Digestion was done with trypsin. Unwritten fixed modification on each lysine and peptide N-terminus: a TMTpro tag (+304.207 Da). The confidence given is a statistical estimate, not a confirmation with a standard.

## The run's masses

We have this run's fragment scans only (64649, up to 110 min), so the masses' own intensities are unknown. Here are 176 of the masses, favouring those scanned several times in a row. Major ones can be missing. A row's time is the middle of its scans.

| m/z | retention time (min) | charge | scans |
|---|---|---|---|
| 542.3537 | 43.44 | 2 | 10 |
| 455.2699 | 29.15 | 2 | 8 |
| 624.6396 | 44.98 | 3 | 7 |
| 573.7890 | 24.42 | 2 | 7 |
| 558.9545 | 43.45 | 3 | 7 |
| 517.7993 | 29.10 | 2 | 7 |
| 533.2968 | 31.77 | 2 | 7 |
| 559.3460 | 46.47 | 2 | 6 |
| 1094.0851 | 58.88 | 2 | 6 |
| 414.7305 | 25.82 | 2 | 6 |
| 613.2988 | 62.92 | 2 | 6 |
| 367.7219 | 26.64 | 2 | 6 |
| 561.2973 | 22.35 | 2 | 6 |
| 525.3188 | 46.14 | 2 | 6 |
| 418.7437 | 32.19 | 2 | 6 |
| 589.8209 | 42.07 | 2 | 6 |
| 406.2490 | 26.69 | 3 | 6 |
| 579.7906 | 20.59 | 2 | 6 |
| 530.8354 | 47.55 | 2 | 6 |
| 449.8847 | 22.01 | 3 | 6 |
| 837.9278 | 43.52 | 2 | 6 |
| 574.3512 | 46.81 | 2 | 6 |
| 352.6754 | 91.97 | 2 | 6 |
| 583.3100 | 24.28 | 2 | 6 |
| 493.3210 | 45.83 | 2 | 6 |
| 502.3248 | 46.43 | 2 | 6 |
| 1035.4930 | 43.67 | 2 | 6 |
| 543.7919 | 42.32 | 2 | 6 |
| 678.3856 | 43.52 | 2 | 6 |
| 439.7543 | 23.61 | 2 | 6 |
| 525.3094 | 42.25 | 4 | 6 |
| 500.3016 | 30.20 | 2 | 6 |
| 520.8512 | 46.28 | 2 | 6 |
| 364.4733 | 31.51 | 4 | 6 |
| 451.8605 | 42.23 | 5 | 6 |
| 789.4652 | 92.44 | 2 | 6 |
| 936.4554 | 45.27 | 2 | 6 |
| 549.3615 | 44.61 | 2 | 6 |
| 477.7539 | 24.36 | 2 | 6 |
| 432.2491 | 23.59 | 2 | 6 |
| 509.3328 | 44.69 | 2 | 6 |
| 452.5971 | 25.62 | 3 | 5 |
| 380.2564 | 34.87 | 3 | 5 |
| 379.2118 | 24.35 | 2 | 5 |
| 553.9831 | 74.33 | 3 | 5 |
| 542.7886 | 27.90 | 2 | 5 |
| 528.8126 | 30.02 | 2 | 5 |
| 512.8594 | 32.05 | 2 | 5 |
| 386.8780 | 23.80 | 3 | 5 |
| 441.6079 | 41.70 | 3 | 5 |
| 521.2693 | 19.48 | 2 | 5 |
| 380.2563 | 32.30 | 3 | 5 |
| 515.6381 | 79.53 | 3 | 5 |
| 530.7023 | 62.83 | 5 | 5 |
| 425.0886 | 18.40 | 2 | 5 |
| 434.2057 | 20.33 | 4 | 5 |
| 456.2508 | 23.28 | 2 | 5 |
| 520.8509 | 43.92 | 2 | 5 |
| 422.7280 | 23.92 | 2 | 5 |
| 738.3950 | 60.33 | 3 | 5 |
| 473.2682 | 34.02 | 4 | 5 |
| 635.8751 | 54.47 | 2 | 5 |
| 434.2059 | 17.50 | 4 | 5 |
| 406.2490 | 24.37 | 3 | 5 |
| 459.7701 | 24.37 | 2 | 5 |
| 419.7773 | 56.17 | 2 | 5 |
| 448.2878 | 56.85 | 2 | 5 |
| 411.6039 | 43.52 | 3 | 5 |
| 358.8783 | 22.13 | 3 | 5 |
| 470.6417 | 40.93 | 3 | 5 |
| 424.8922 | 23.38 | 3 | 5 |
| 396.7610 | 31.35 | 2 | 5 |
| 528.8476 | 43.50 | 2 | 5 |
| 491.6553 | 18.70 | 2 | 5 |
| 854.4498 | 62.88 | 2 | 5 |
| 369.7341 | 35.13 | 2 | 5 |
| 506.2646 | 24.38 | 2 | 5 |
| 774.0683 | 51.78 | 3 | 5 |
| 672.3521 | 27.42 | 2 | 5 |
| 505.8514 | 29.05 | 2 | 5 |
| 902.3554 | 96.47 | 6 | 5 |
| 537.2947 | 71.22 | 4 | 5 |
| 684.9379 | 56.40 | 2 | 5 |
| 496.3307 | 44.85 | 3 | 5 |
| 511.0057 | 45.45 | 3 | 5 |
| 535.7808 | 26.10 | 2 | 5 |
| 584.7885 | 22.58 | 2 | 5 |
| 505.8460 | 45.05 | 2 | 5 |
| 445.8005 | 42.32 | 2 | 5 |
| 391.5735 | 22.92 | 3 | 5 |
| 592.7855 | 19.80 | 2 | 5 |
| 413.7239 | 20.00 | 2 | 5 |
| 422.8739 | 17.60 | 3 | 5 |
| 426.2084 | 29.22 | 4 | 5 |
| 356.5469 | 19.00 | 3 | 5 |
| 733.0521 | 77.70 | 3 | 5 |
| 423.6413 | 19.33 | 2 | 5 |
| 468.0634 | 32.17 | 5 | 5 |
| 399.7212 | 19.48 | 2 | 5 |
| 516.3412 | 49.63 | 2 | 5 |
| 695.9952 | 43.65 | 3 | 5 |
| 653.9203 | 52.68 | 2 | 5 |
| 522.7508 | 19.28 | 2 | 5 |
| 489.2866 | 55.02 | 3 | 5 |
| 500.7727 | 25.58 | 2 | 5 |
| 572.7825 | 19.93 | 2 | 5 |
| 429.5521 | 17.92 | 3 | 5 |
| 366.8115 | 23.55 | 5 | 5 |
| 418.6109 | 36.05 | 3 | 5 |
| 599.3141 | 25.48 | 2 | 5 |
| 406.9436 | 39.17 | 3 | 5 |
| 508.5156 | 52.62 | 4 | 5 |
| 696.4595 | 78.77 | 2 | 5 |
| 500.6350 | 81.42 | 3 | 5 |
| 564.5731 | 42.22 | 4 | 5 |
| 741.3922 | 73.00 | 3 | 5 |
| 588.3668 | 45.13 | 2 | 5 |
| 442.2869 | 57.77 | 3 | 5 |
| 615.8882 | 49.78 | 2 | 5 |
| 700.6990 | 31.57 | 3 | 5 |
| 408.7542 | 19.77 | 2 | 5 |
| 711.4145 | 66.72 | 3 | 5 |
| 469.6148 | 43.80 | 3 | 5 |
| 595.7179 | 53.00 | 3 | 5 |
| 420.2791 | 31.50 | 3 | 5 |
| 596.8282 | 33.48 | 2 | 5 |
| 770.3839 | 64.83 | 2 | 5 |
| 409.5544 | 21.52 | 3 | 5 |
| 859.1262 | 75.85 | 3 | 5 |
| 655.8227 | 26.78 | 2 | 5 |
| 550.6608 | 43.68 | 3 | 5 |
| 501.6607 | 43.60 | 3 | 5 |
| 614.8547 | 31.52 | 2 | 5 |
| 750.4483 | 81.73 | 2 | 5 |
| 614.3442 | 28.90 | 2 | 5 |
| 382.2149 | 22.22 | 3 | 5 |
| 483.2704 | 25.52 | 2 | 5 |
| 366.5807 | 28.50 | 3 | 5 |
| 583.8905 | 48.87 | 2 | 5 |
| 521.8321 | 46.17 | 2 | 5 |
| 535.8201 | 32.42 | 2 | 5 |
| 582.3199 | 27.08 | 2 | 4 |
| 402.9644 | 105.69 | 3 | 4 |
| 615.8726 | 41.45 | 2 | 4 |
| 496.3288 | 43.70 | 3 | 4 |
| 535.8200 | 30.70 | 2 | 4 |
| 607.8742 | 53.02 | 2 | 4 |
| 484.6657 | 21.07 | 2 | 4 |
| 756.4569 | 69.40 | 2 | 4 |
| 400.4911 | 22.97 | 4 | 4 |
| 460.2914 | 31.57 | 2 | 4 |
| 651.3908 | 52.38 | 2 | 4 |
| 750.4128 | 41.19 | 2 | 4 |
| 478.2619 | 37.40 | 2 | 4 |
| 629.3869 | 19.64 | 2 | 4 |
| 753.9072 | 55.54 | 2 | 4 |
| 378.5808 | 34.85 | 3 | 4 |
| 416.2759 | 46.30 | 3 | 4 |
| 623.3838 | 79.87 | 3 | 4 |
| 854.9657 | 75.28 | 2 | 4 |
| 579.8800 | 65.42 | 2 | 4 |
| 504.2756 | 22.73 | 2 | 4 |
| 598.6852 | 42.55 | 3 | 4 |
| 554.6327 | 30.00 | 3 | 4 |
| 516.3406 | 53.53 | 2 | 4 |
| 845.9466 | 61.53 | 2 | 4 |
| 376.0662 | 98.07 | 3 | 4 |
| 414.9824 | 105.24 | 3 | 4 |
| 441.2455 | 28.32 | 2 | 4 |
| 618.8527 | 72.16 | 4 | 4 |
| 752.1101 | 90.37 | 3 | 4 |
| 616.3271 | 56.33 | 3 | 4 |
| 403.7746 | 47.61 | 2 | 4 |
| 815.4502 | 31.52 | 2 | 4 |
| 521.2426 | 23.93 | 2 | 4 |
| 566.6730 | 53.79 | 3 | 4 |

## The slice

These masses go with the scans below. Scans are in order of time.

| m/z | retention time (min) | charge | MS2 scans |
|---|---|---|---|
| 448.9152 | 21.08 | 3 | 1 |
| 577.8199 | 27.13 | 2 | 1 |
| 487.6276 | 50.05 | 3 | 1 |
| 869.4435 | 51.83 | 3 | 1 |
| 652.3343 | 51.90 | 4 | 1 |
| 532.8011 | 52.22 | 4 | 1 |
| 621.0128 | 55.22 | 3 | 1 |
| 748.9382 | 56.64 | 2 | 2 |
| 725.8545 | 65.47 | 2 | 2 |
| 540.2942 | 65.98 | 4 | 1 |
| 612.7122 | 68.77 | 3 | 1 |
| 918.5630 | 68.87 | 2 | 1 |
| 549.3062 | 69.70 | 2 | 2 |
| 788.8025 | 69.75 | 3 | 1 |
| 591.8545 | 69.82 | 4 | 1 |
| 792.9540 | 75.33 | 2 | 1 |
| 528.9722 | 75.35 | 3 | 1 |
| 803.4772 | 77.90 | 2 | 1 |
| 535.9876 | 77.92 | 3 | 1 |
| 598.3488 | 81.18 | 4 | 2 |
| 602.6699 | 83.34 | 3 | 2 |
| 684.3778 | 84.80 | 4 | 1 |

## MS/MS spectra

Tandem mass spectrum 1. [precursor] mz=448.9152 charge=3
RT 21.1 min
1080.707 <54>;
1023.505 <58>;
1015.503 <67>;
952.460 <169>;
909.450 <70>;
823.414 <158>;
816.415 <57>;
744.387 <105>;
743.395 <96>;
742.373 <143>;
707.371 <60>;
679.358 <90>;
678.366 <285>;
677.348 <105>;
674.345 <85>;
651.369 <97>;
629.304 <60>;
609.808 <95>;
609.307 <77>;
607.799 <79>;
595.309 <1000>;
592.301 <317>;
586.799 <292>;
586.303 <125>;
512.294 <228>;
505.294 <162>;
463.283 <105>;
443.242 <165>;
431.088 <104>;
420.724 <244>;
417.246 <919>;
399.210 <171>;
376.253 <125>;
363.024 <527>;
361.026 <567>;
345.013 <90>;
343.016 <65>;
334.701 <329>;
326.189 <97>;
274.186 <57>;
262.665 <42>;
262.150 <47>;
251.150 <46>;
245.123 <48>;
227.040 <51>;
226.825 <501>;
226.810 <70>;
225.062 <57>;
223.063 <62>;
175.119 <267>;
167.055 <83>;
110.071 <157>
Fragment annotation: 110.071: H immonium, 175.119: y1, 245.123: y2-NH3, 262.150: y2, 326.189: y5-NH3++, 334.701: y5++, 376.253: b1, 399.210: y3, 420.724: y7++, 443.242: precursor-NH3+++, 505.294: b2, 512.294: y4, 651.369: y5-NH3, 677.348: b4, 816.415: b5-NH3, 823.414: y7-NH3, 952.460: y8-NH3
Putative peptide: AEGDRLHSR
P(correct): 99%

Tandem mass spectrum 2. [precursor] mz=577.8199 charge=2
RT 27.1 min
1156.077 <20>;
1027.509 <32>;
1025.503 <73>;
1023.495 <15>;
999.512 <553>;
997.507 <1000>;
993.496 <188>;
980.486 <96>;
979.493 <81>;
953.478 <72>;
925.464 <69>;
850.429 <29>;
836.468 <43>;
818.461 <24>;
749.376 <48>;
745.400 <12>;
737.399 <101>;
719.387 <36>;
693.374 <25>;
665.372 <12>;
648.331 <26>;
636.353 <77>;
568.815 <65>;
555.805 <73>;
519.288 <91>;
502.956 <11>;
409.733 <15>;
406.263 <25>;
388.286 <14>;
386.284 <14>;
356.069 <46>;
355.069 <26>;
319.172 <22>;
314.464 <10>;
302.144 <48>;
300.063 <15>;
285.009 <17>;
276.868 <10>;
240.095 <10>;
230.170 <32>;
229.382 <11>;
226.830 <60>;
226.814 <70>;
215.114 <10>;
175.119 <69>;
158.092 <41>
Fragment annotation: 158.092: y1-NH3, 175.119: y1, 215.114: y2-NH3, 302.144: y3-NH3, 319.172: y3, 406.263: b1, 519.288: y5, 568.815: precursor-H2O++, 636.353: b3, 648.331: y6, 719.387: b4-H2O, 737.399: b4, 749.376: y7, 818.461: b5-H2O, 836.468: b5
Putative peptide: TTQ[Deamidated]TVSGR
P(correct): 99%

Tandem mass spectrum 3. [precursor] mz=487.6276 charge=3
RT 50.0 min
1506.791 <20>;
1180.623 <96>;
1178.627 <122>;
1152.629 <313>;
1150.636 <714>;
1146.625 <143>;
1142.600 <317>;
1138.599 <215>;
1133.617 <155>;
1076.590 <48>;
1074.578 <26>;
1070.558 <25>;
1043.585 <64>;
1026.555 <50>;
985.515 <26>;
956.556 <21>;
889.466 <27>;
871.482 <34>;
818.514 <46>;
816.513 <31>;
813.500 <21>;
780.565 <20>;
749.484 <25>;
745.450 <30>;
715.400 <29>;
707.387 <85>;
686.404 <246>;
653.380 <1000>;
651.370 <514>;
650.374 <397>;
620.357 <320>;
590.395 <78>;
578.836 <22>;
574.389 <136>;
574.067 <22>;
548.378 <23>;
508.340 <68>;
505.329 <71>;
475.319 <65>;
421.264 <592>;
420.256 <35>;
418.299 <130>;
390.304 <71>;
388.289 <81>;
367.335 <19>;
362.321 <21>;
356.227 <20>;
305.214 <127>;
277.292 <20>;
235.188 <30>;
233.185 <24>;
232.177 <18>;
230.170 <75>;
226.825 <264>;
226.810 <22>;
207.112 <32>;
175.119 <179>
Fragment annotation: 175.119: y1, 305.214: intact tag, 390.304: a1, 418.299: b1, 421.264: y4++, 505.329: b2, 590.395: y2-NH3, 620.357: b3, 707.387: b4, 956.556: y5, 1026.555: y6-NH3, 1043.585: y6
Putative peptide: ISDSFKR
P(correct): 95%

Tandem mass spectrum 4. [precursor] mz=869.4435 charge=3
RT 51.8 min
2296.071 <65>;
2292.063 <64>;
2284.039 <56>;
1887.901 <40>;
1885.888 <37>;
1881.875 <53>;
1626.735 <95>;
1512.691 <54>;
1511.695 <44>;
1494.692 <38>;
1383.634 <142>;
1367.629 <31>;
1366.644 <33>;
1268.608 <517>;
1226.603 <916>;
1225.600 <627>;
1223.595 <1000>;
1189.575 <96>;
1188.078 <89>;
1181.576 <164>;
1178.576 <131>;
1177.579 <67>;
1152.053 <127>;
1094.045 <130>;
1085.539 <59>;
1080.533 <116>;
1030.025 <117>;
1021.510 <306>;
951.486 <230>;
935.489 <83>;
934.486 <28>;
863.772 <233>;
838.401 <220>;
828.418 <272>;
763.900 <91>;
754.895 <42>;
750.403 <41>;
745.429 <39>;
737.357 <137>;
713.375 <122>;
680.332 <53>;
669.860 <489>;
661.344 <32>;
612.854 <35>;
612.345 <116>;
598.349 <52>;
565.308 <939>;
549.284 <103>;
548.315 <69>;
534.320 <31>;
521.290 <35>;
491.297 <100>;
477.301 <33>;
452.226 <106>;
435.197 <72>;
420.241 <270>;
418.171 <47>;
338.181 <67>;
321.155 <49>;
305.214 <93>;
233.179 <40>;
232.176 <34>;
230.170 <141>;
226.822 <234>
Fragment annotation: 305.214: intact tag, 321.155: y2-NH3, 338.181: y2, 420.241: b1, 435.197: y3-NH3, 452.226: y3, 491.297: b3++, 521.290: a2, 548.315: b4++, 549.284: b2, 565.308: y4, 612.345: b5++, 661.344: b6-NH3++, 669.860: b6++, 680.332: y5, 713.375: b7++, 737.357: y6, 754.895: b8-H2O++, 763.900: b8++, 828.418: b9++, 838.401: y7, 863.772: precursor-NH3+++, 935.489: b11++, 951.486: y8, 1021.510: b13++, 1080.533: y9, 1085.539: y16-NH3++, 1094.045: y16++, 1181.576: y10, 1268.608: y11, 1383.634: y12, 1511.695: y13, 1512.691: y13 13C
Putative peptide: DEKNQDSTELTGDINYR
P(correct): 99%

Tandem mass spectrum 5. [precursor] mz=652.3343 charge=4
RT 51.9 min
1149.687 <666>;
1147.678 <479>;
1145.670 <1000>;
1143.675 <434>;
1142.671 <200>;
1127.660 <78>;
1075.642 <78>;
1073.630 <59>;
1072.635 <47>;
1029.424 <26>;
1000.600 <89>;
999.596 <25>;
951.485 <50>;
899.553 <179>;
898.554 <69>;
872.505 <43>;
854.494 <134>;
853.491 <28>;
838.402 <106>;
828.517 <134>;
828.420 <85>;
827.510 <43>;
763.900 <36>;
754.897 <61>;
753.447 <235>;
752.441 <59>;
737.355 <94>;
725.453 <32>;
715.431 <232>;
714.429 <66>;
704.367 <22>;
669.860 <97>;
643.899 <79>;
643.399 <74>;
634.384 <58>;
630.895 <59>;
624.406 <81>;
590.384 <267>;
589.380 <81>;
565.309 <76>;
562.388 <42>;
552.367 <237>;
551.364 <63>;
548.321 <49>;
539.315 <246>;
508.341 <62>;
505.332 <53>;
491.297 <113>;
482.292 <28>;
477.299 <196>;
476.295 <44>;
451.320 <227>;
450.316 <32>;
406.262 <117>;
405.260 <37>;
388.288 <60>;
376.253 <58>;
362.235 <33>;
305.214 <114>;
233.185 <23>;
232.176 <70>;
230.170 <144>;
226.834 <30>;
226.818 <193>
Same neutral mass as scan 4, at another charge and at about the same time. The peaks in common include scan 4's b4++, b6++, b8++, b9++, y4, y6, y7 and y8.
Fragment annotation: 305.214: intact tag, 482.292: b3-H2O++, 491.297: b3++, 539.315: b4-H2O++, 548.321: b4++, 565.309: y4, 669.860: b6++, 704.367: b7-H2O++, 737.355: y6, 754.897: b8-H2O++, 763.900: b8++, 828.420: b9++, 838.402: y7, 951.485: y8
Putative peptide: DEKNQDSTELTGDINYR
P(correct): 90%

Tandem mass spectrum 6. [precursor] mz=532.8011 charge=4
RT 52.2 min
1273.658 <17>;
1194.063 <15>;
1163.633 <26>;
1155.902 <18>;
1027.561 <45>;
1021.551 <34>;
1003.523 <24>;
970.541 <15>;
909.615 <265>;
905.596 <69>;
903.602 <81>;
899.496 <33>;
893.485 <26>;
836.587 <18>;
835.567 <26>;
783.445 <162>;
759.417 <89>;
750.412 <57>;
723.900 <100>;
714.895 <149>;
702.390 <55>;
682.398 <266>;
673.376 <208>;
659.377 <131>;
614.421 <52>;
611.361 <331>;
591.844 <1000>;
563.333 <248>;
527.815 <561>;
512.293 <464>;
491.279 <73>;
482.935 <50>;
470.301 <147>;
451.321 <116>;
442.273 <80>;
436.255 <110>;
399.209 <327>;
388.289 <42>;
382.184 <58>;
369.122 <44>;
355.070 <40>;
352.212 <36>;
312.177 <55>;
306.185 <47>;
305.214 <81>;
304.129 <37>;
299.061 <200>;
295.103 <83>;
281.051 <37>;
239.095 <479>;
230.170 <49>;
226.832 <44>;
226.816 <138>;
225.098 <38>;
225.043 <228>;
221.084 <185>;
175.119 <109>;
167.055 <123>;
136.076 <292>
Fragment annotation: 136.076: Y immonium, 175.119: y1, 225.098: int SH, 305.214: intact tag, 306.185: y5++, 312.177: y2, 382.184: y3-NH3, 399.209: y3, 436.255: b1, 470.301: b3++, 512.293: y4, 527.815: b4++, 563.333: b5++, 591.844: b6++, 611.361: y5, 673.376: b7++, 682.398: y6, 714.895: b8-H2O++, 723.900: b8++, 750.412: b9-H2O++, 759.417: b9++, 783.445: y7, 1003.523: y9
Putative peptide: MAKDAGYTAVISHR
P(correct): 99%

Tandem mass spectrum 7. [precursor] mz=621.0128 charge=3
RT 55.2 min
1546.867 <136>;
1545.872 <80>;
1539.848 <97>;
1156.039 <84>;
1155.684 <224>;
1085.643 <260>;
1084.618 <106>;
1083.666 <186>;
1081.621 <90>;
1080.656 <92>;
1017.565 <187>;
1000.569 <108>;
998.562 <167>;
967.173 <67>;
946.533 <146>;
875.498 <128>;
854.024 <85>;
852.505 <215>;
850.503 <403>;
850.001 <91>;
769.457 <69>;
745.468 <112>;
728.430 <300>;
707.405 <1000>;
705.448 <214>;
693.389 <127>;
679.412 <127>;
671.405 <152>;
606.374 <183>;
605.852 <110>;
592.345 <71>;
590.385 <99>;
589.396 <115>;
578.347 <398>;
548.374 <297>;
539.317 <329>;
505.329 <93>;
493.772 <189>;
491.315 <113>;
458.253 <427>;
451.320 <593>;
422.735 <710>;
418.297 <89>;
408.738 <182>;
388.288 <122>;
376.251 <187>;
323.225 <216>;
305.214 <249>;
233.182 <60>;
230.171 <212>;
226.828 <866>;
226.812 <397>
Fragment annotation: 305.214: intact tag, 376.251: b1, 422.735: b5++, 451.320: y1, 458.253: b6++, 493.772: b7++, 539.317: b2, 671.405: y3, 679.412: a4, 707.405: b4, 728.430: y4, 875.498: y5, 946.533: y6, 1017.565: y7
Putative peptide: AYPAHAAFGGYK
P(correct): 99%

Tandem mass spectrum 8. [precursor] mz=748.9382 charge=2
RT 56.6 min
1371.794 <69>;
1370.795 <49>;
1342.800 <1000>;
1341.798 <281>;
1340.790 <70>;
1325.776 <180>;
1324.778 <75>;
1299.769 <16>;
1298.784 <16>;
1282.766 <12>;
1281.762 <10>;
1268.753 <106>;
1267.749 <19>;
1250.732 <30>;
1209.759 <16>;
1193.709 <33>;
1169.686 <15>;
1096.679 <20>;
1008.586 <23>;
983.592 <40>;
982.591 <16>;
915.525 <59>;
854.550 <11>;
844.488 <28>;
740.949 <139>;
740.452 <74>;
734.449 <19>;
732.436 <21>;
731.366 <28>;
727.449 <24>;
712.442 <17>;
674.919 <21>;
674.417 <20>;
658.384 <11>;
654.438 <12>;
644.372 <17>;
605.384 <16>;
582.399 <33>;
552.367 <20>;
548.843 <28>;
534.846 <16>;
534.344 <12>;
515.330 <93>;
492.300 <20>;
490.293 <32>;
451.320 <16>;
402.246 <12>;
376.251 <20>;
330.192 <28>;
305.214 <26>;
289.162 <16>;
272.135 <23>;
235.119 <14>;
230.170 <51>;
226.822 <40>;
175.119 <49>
Fragment annotation: 305.214: intact tag, 376.251: b1, 451.320: y1, 490.293: b2, 552.367: y2, 658.384: b4
Putative peptide: ANPATWTK
P(correct): 90%

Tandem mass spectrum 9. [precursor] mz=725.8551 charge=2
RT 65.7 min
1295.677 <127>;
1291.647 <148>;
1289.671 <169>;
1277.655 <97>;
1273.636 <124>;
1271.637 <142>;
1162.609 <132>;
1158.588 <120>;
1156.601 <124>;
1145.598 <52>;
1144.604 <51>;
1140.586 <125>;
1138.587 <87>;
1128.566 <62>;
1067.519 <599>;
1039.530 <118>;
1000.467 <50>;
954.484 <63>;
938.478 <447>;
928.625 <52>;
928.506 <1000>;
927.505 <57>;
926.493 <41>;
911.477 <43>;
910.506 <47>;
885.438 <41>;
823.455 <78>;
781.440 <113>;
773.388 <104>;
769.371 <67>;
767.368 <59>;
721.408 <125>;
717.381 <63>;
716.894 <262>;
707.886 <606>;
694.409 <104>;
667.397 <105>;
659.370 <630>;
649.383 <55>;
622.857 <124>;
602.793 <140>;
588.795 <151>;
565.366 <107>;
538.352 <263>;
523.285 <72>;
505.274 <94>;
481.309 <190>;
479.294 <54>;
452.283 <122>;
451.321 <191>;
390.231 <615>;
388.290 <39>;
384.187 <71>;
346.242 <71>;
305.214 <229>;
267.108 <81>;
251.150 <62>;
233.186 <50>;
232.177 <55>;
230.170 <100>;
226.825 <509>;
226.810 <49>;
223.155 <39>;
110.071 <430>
Fragment annotation: 110.071: H immonium, 305.214: intact tag, 384.187: y3, 452.283: b1, 565.366: b2, 602.793: b7++, 694.409: b3, 823.455: b4, 938.478: b5, 1039.530: a6, 1067.519: b6
Putative peptide: FLEEDEHLD
P(correct): 99%

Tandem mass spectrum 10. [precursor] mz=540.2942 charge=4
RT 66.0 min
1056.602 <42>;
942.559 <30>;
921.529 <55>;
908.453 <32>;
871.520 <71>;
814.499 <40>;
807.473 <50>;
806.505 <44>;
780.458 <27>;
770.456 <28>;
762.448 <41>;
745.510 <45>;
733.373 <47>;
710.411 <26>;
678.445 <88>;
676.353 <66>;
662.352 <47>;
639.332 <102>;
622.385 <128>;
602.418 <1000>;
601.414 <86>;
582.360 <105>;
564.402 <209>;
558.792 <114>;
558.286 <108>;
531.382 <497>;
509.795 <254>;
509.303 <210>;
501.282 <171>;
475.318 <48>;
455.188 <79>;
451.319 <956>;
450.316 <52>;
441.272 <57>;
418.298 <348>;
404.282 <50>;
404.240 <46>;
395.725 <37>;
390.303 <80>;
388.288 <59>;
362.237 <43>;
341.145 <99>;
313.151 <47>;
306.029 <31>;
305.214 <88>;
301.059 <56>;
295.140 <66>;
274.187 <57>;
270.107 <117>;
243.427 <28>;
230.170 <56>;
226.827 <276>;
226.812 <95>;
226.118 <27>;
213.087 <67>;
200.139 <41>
Fragment annotation: 305.214: intact tag, 362.237: b1, 395.725: y4-NH3++, 404.240: y4++, 451.319: y1, 509.303: b2, 582.360: y2, 622.385: b3, 639.332: y8++, 676.353: b10++, 710.411: y3, 733.373: y10++, 762.448: b5-H2O, 780.458: b5, 807.473: y4
Putative peptide: GFLASTPDVHPQMK and a sodium ion in place of a proton (+21.982 Da), position not fixed by the fragments
P(correct): 90%

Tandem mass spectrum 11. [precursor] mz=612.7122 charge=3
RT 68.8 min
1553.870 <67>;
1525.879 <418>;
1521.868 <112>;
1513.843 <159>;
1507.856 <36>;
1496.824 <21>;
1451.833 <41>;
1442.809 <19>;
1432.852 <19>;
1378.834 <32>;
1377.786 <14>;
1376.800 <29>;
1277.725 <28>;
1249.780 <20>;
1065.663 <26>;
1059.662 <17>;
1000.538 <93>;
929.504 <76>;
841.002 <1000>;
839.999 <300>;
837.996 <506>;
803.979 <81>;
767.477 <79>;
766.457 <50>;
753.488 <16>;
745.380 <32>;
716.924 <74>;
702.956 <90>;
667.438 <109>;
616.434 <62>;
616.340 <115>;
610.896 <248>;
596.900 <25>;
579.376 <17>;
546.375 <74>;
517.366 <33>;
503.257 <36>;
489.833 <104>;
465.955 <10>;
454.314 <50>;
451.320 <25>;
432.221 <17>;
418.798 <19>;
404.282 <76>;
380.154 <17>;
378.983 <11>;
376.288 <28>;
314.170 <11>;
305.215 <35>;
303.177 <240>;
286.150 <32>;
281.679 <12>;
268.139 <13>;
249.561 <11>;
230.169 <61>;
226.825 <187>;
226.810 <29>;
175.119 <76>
Fragment annotation: 175.119: y1, 286.150: y2-NH3, 303.177: y2, 305.215: intact tag, 314.170: int ALE, 376.288: a1, 404.282: b1, 418.798: b2++, 432.221: y3, 454.314: b3++, 489.833: b4++, 503.257: y4, 546.375: b5++, 610.896: b6++, 616.340: y5, 667.438: b7++, 702.956: b8++, 716.924: y10++, 745.380: y6, 767.477: b9++, 929.504: y8, 1000.538: y9, 1432.852: y10
Putative peptide: VKAALELAEQR
P(correct): 99%

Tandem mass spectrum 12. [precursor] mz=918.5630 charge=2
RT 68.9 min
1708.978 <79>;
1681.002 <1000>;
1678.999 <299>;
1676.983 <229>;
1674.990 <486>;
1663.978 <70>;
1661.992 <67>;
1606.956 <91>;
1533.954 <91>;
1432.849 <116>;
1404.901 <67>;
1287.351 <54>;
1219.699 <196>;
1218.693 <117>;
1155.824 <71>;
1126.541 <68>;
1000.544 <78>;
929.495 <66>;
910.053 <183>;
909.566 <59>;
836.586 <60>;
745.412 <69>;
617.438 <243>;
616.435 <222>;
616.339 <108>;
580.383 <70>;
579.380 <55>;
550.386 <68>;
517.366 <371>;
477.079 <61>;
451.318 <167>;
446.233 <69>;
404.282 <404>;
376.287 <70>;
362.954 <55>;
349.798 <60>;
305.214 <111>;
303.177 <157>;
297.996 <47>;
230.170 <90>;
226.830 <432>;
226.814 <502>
The same neutral mass as scan 11, at another charge and at about the same time. Recurring here: scan 11's b1, y2, y5, y8, y9 and y10.
Fragment annotation: 303.177: y2, 305.214: intact tag, 376.287: a1, 404.282: b1, 616.339: y5, 836.586: b2, 909.566: precursor-H2O++, 910.053: precursor-NH3++, 929.495: y8, 1000.544: y9, 1404.901: b8, 1432.849: y10, 1533.954: b9, 1661.992: b10
Putative peptide: VKAALELAEQR
P(correct): 99%

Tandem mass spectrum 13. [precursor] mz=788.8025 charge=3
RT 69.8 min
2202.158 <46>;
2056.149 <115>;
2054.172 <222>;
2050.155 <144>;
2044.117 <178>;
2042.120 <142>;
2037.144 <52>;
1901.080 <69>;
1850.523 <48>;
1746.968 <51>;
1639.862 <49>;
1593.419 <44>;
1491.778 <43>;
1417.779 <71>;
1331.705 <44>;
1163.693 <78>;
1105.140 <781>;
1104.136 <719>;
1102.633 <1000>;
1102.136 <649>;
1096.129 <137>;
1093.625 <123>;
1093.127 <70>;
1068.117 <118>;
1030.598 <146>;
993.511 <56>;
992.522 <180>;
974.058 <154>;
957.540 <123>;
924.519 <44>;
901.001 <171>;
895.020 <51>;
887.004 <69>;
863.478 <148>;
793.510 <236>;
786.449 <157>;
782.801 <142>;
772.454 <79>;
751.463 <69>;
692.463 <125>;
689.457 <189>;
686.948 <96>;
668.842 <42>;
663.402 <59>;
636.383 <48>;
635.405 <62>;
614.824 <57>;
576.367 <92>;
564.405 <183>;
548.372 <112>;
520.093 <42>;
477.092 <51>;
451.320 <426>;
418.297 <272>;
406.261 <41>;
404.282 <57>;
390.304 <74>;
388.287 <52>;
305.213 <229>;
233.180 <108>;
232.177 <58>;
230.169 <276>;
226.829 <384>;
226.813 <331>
Fragment annotation: 305.213: intact tag, 390.304: a1, 418.297: b1, 451.320: y1, 548.372: a3, 564.405: y2, 576.367: b3, 635.405: a4, 663.402: b4, 686.948: y6++, 692.463: y3, 751.463: y7++, 782.801: precursor-H2O+++, 786.449: b9++, 793.510: y4, 863.478: b6, 895.020: y10++, 901.001: b11++, 957.540: b12++, 974.058: y12++, 992.522: b7
Putative peptide: LGTSAEEFKTQLK
P(correct): 99%

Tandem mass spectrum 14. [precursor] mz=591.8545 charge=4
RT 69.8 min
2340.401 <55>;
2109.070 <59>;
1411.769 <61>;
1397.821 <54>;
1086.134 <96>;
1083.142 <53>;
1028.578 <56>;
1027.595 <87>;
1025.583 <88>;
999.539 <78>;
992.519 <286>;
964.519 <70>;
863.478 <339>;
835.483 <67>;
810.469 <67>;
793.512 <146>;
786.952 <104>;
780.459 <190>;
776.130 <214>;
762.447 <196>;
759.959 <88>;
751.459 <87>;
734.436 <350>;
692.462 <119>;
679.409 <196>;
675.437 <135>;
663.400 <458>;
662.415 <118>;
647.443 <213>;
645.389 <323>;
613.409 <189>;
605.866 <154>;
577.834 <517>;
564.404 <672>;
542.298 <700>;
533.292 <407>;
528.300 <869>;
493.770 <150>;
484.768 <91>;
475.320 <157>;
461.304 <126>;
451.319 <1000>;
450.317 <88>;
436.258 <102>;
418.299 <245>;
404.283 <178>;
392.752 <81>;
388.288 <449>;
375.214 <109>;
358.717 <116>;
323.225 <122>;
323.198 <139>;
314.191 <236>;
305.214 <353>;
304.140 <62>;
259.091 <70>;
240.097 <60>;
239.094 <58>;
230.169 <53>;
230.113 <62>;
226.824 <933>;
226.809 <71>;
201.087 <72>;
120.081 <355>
Same neutral mass as scan 13, at another charge and at about the same time. Recurring here: scan 13's b4, b6, b7, y1, y2, y3, y4 and y7++.
Fragment annotation: 120.081: F immonium, 305.214: intact tag, 418.299: b1, 451.319: y1, 475.320: b2, 564.404: y2, 613.409: y5++, 645.389: b4-H2O, 662.415: int KTQ, 663.400: b4, 675.437: y3-NH3, 692.462: y3, 734.436: b5, 751.459: y7++, 793.512: y4, 810.469: int EFKT, 835.483: a6, 863.478: b6, 992.519: b7
Putative peptide: LGTSAEEFKTQLK
P(correct): 99%

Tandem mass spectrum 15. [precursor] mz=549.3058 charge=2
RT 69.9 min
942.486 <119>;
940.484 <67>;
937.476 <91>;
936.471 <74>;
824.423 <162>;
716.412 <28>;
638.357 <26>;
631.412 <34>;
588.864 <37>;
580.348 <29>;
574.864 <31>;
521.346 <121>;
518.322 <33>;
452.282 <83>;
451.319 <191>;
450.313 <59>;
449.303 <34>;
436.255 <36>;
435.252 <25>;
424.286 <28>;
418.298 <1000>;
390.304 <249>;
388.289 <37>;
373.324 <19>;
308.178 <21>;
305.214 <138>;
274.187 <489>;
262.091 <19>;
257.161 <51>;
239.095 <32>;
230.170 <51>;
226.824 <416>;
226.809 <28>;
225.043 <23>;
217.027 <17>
Fragment annotation: -
Putative peptide: unassigned

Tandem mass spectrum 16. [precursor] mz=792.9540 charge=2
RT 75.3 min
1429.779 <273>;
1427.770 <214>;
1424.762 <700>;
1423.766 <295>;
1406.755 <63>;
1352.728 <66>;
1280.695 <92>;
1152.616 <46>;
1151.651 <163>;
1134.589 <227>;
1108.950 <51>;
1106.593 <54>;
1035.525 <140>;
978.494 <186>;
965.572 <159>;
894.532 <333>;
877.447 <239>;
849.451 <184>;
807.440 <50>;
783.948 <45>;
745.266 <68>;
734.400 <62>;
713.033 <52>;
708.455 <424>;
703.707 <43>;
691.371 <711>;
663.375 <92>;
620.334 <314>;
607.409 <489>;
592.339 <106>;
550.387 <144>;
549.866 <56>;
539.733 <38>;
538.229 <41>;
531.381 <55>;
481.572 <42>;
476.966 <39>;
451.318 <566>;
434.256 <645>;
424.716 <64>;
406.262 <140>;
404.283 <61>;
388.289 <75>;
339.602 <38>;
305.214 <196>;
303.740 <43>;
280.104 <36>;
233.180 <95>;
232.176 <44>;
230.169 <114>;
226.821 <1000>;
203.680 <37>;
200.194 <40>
Fragment annotation: 305.214: intact tag, 406.262: a1, 434.256: b1, 451.318: y1, 550.387: y2, 592.339: a2, 607.409: y3, 620.334: b2, 663.375: a3, 691.371: b3, 708.455: y4, 783.948: precursor-H2O++, 849.451: a4, 877.447: b4, 894.532: y5, 965.572: y6, 978.494: b5, 1035.525: b6, 1106.593: a7, 1134.589: b7, 1151.651: y7
Putative peptide: EWAWTGVK
P(correct): 99%

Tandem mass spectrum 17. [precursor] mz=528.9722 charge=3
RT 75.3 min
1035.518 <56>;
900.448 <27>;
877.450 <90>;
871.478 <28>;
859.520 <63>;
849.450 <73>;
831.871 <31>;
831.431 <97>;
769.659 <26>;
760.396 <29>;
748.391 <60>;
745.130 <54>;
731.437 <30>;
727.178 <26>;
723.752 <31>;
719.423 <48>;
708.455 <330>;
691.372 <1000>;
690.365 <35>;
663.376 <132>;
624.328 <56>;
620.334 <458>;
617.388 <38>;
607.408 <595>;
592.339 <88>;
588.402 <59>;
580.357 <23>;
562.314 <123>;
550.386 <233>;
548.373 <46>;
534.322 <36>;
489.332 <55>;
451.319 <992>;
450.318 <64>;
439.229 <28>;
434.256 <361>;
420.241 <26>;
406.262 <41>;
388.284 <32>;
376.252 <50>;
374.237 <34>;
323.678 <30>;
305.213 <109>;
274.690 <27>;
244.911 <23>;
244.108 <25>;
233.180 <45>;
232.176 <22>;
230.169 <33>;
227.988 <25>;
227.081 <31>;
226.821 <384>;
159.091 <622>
Same neutral mass as scan 16, at another charge and at about the same time. Shared peaks include that scan's b2, b3, b4, b6, y1, y2, y3 and y4.
Fragment annotation: 159.091: W immonium, 305.213: intact tag, 406.262: a1, 434.256: b1, 451.319: y1, 550.386: y2, 592.339: a2, 607.408: y3, 620.334: b2, 663.376: a3, 691.372: b3, 708.455: y4, 849.450: a4, 877.450: b4, 1035.518: b6
Putative peptide: EWAWTGVK
P(correct): 99%

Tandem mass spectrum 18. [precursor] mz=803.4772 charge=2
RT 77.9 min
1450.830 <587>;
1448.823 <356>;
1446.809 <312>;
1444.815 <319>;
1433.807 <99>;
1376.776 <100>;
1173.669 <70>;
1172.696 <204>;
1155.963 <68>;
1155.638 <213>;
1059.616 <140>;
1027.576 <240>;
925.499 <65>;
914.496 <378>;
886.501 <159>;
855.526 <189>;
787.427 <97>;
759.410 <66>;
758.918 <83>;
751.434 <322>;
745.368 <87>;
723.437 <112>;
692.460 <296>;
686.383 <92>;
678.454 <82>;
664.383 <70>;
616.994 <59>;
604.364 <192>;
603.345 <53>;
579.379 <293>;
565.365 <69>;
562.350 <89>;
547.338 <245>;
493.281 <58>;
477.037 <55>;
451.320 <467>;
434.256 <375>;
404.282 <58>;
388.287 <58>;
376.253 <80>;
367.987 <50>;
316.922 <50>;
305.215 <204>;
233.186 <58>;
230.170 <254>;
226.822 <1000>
Fragment annotation: 305.215: intact tag, 434.256: b1, 451.320: y1, 547.338: b2, 562.350: y2-NH3, 579.379: y2, 604.364: b3, 692.460: y3, 723.437: a4, 751.434: b4, 855.526: y4, 886.501: a5, 914.496: b5, 1027.576: b6, 1059.616: y6, 1155.638: b7, 1172.696: y7
Putative peptide: ELGFYLQK
P(correct): 99%

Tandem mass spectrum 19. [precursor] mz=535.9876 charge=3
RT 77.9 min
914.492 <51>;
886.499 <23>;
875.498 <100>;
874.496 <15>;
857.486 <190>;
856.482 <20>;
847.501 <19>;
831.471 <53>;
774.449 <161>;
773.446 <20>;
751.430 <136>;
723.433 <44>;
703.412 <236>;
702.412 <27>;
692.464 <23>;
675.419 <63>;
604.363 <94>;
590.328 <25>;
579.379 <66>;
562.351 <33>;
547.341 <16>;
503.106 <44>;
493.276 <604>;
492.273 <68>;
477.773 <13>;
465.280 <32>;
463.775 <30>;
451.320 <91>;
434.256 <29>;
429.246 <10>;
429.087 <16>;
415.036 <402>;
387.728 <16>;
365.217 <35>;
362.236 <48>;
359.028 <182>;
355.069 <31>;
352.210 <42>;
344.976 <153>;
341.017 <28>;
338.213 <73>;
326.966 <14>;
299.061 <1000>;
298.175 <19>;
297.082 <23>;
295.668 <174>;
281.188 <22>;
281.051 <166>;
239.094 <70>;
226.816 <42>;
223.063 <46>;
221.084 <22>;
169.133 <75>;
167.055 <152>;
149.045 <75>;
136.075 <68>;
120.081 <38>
Same neutral mass as scan 18, at another charge and at about the same time. The peaks in common include scan 18's b1, b2, b3, b4, b5, y1, y2 and y3.
Fragment annotation: 120.081: F immonium, 136.075: Y immonium, 434.256: b1, 451.320: y1, 547.341: b2, 562.351: y2-NH3, 579.379: y2, 604.363: b3, 692.464: y3, 723.433: a4, 751.430: b4, 886.499: a5, 914.492: b5
Putative peptide: ELGFYLQK
P(correct): 90%

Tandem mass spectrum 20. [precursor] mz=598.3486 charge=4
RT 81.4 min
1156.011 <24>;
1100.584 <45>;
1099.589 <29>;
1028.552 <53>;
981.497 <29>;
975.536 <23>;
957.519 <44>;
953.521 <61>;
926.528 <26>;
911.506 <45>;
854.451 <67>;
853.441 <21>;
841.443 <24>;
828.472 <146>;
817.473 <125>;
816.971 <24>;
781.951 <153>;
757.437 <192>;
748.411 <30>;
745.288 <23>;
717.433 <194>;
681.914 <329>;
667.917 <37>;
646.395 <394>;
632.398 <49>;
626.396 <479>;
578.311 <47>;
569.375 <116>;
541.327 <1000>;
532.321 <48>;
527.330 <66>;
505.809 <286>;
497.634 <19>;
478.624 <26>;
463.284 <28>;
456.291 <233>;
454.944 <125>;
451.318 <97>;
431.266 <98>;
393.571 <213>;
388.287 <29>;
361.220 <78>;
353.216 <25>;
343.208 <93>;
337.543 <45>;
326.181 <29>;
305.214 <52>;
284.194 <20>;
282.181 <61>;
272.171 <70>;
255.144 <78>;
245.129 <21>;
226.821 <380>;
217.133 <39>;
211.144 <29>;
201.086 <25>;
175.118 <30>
Fragment annotation: 175.118: y1, 201.086: int AE, 211.144: int PL, 255.144: y2-NH3, 272.171: y2, 282.181: int APL, 284.194: int GII, 305.214: intact tag, 326.181: y3-NH3, 343.208: y3, 353.216: int APLA, 456.291: y4, 463.284: b2, 505.809: b4++, 532.321: b5-H2O++, 541.327: b5++, 569.375: y5, 578.311: b3, 626.396: y6, 646.395: b7++, 681.914: b8++, 717.433: b9++, 757.437: y7, 781.951: b10++, 817.473: b11++, 828.472: y8, 911.506: b13++, 957.519: y9, 1028.552: y10, 1099.589: y11
Putative peptide: SADKAPLAAEAMGIIAPR
P(correct): 99%

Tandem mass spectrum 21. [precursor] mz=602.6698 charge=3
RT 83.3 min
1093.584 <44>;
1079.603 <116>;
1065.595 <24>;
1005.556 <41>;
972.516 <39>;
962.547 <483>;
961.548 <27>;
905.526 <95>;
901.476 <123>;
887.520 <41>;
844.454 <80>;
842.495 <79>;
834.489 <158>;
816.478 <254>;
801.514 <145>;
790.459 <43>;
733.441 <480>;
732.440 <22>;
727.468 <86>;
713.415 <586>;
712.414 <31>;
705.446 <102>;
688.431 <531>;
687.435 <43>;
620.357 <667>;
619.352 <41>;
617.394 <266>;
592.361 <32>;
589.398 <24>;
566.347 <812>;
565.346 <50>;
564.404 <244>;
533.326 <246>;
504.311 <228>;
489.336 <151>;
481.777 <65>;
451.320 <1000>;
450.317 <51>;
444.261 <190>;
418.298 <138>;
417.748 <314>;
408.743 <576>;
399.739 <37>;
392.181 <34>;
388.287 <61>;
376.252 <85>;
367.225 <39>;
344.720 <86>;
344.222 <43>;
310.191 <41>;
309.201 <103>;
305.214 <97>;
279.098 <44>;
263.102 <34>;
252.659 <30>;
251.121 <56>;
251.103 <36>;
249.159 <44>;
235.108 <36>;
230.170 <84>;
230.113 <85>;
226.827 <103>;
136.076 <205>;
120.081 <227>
Fragment annotation: 120.081: F immonium, 230.113: int TAG, 235.108: int FD-CO, 263.102: int FD, 305.214: intact tag, 418.298: b1, 451.320: y1, 533.326: b2, 566.347: y2, 592.361: a3, 620.357: b3, 705.446: a4, 713.415: y3, 733.441: b4, 816.478: b5-H2O, 834.489: b5, 844.454: y4, 887.520: b6-H2O, 901.476: y5, 905.526: b6, 962.547: b7, 972.516: y6, 1065.595: a8, 1093.584: b8
Putative peptide: IDSITAGMFDK
P(correct): 80%
Also possible: LDSITAGMFDK [20%]
Further peaks fit a co-eluting peptide: AQLAIYDYIK (3+, m/z 602.69): 504.311: b2, 564.404: y2, 617.394: b3, 688.431: b4, 727.468: y3, 801.514: b5, 842.495: y4, 1005.556: y5, 1079.603: b7

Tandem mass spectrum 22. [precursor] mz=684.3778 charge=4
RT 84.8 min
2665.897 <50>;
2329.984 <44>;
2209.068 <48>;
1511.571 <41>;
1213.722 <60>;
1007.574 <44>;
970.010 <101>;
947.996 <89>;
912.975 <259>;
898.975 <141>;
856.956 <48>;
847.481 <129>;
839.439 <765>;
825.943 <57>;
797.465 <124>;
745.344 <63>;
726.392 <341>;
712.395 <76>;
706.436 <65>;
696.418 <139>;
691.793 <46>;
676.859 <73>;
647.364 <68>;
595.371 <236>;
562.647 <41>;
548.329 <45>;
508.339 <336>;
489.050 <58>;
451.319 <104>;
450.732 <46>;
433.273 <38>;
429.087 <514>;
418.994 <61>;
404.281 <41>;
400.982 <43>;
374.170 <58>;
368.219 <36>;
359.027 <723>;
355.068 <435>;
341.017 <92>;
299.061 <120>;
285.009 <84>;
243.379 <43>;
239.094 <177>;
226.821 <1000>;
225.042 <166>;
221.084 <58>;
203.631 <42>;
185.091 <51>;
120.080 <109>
Fragment annotation: 120.080: F immonium, 374.170: int PEF, 404.281: b1, 451.319: y1, 508.339: y2, 548.329: b3, 595.371: y3, 676.859: b10++, 696.418: y4, 726.392: b11++, 797.465: y5, 839.439: b13++, 847.481: b6, 912.975: b14++
Putative peptide: VSGLADFRDSVPEFLTTSGK
P(correct): 99%

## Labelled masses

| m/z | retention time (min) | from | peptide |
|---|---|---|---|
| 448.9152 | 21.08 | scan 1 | AEGDRLHSR |
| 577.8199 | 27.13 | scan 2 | TTQ[Deamidated]TVSGR |
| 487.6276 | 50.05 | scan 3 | ISDSFKR |
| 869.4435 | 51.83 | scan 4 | DEKNQDSTELTGDINYR |
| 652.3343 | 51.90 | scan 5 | DEKNQDSTELTGDINYR |
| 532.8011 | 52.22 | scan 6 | MAKDAGYTAVISHR |
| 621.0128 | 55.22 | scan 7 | AYPAHAAFGGYK |
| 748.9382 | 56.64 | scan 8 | ANPATWTK |
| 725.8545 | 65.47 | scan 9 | FLEEDEHLD |
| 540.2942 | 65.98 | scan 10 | GFLASTPDVHPQMK plus a sodium ion in place of a proton (+21.982 Da), site not determined |
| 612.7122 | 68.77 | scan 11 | VKAALELAEQR |
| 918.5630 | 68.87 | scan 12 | VKAALELAEQR |
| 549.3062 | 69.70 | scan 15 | unknown |
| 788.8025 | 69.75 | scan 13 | LGTSAEEFKTQLK |
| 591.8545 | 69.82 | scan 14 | LGTSAEEFKTQLK |
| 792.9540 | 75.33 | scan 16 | EWAWTGVK |
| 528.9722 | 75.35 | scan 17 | EWAWTGVK |
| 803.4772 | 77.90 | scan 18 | ELGFYLQK |
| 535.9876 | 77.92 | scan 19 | ELGFYLQK |
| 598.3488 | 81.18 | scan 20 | SADKAPLAAEAMGIIAPR |
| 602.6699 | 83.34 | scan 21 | IDSITAGMFDK (I or L uncertain) |
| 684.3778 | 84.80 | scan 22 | VSGLADFRDSVPEFLTTSGK |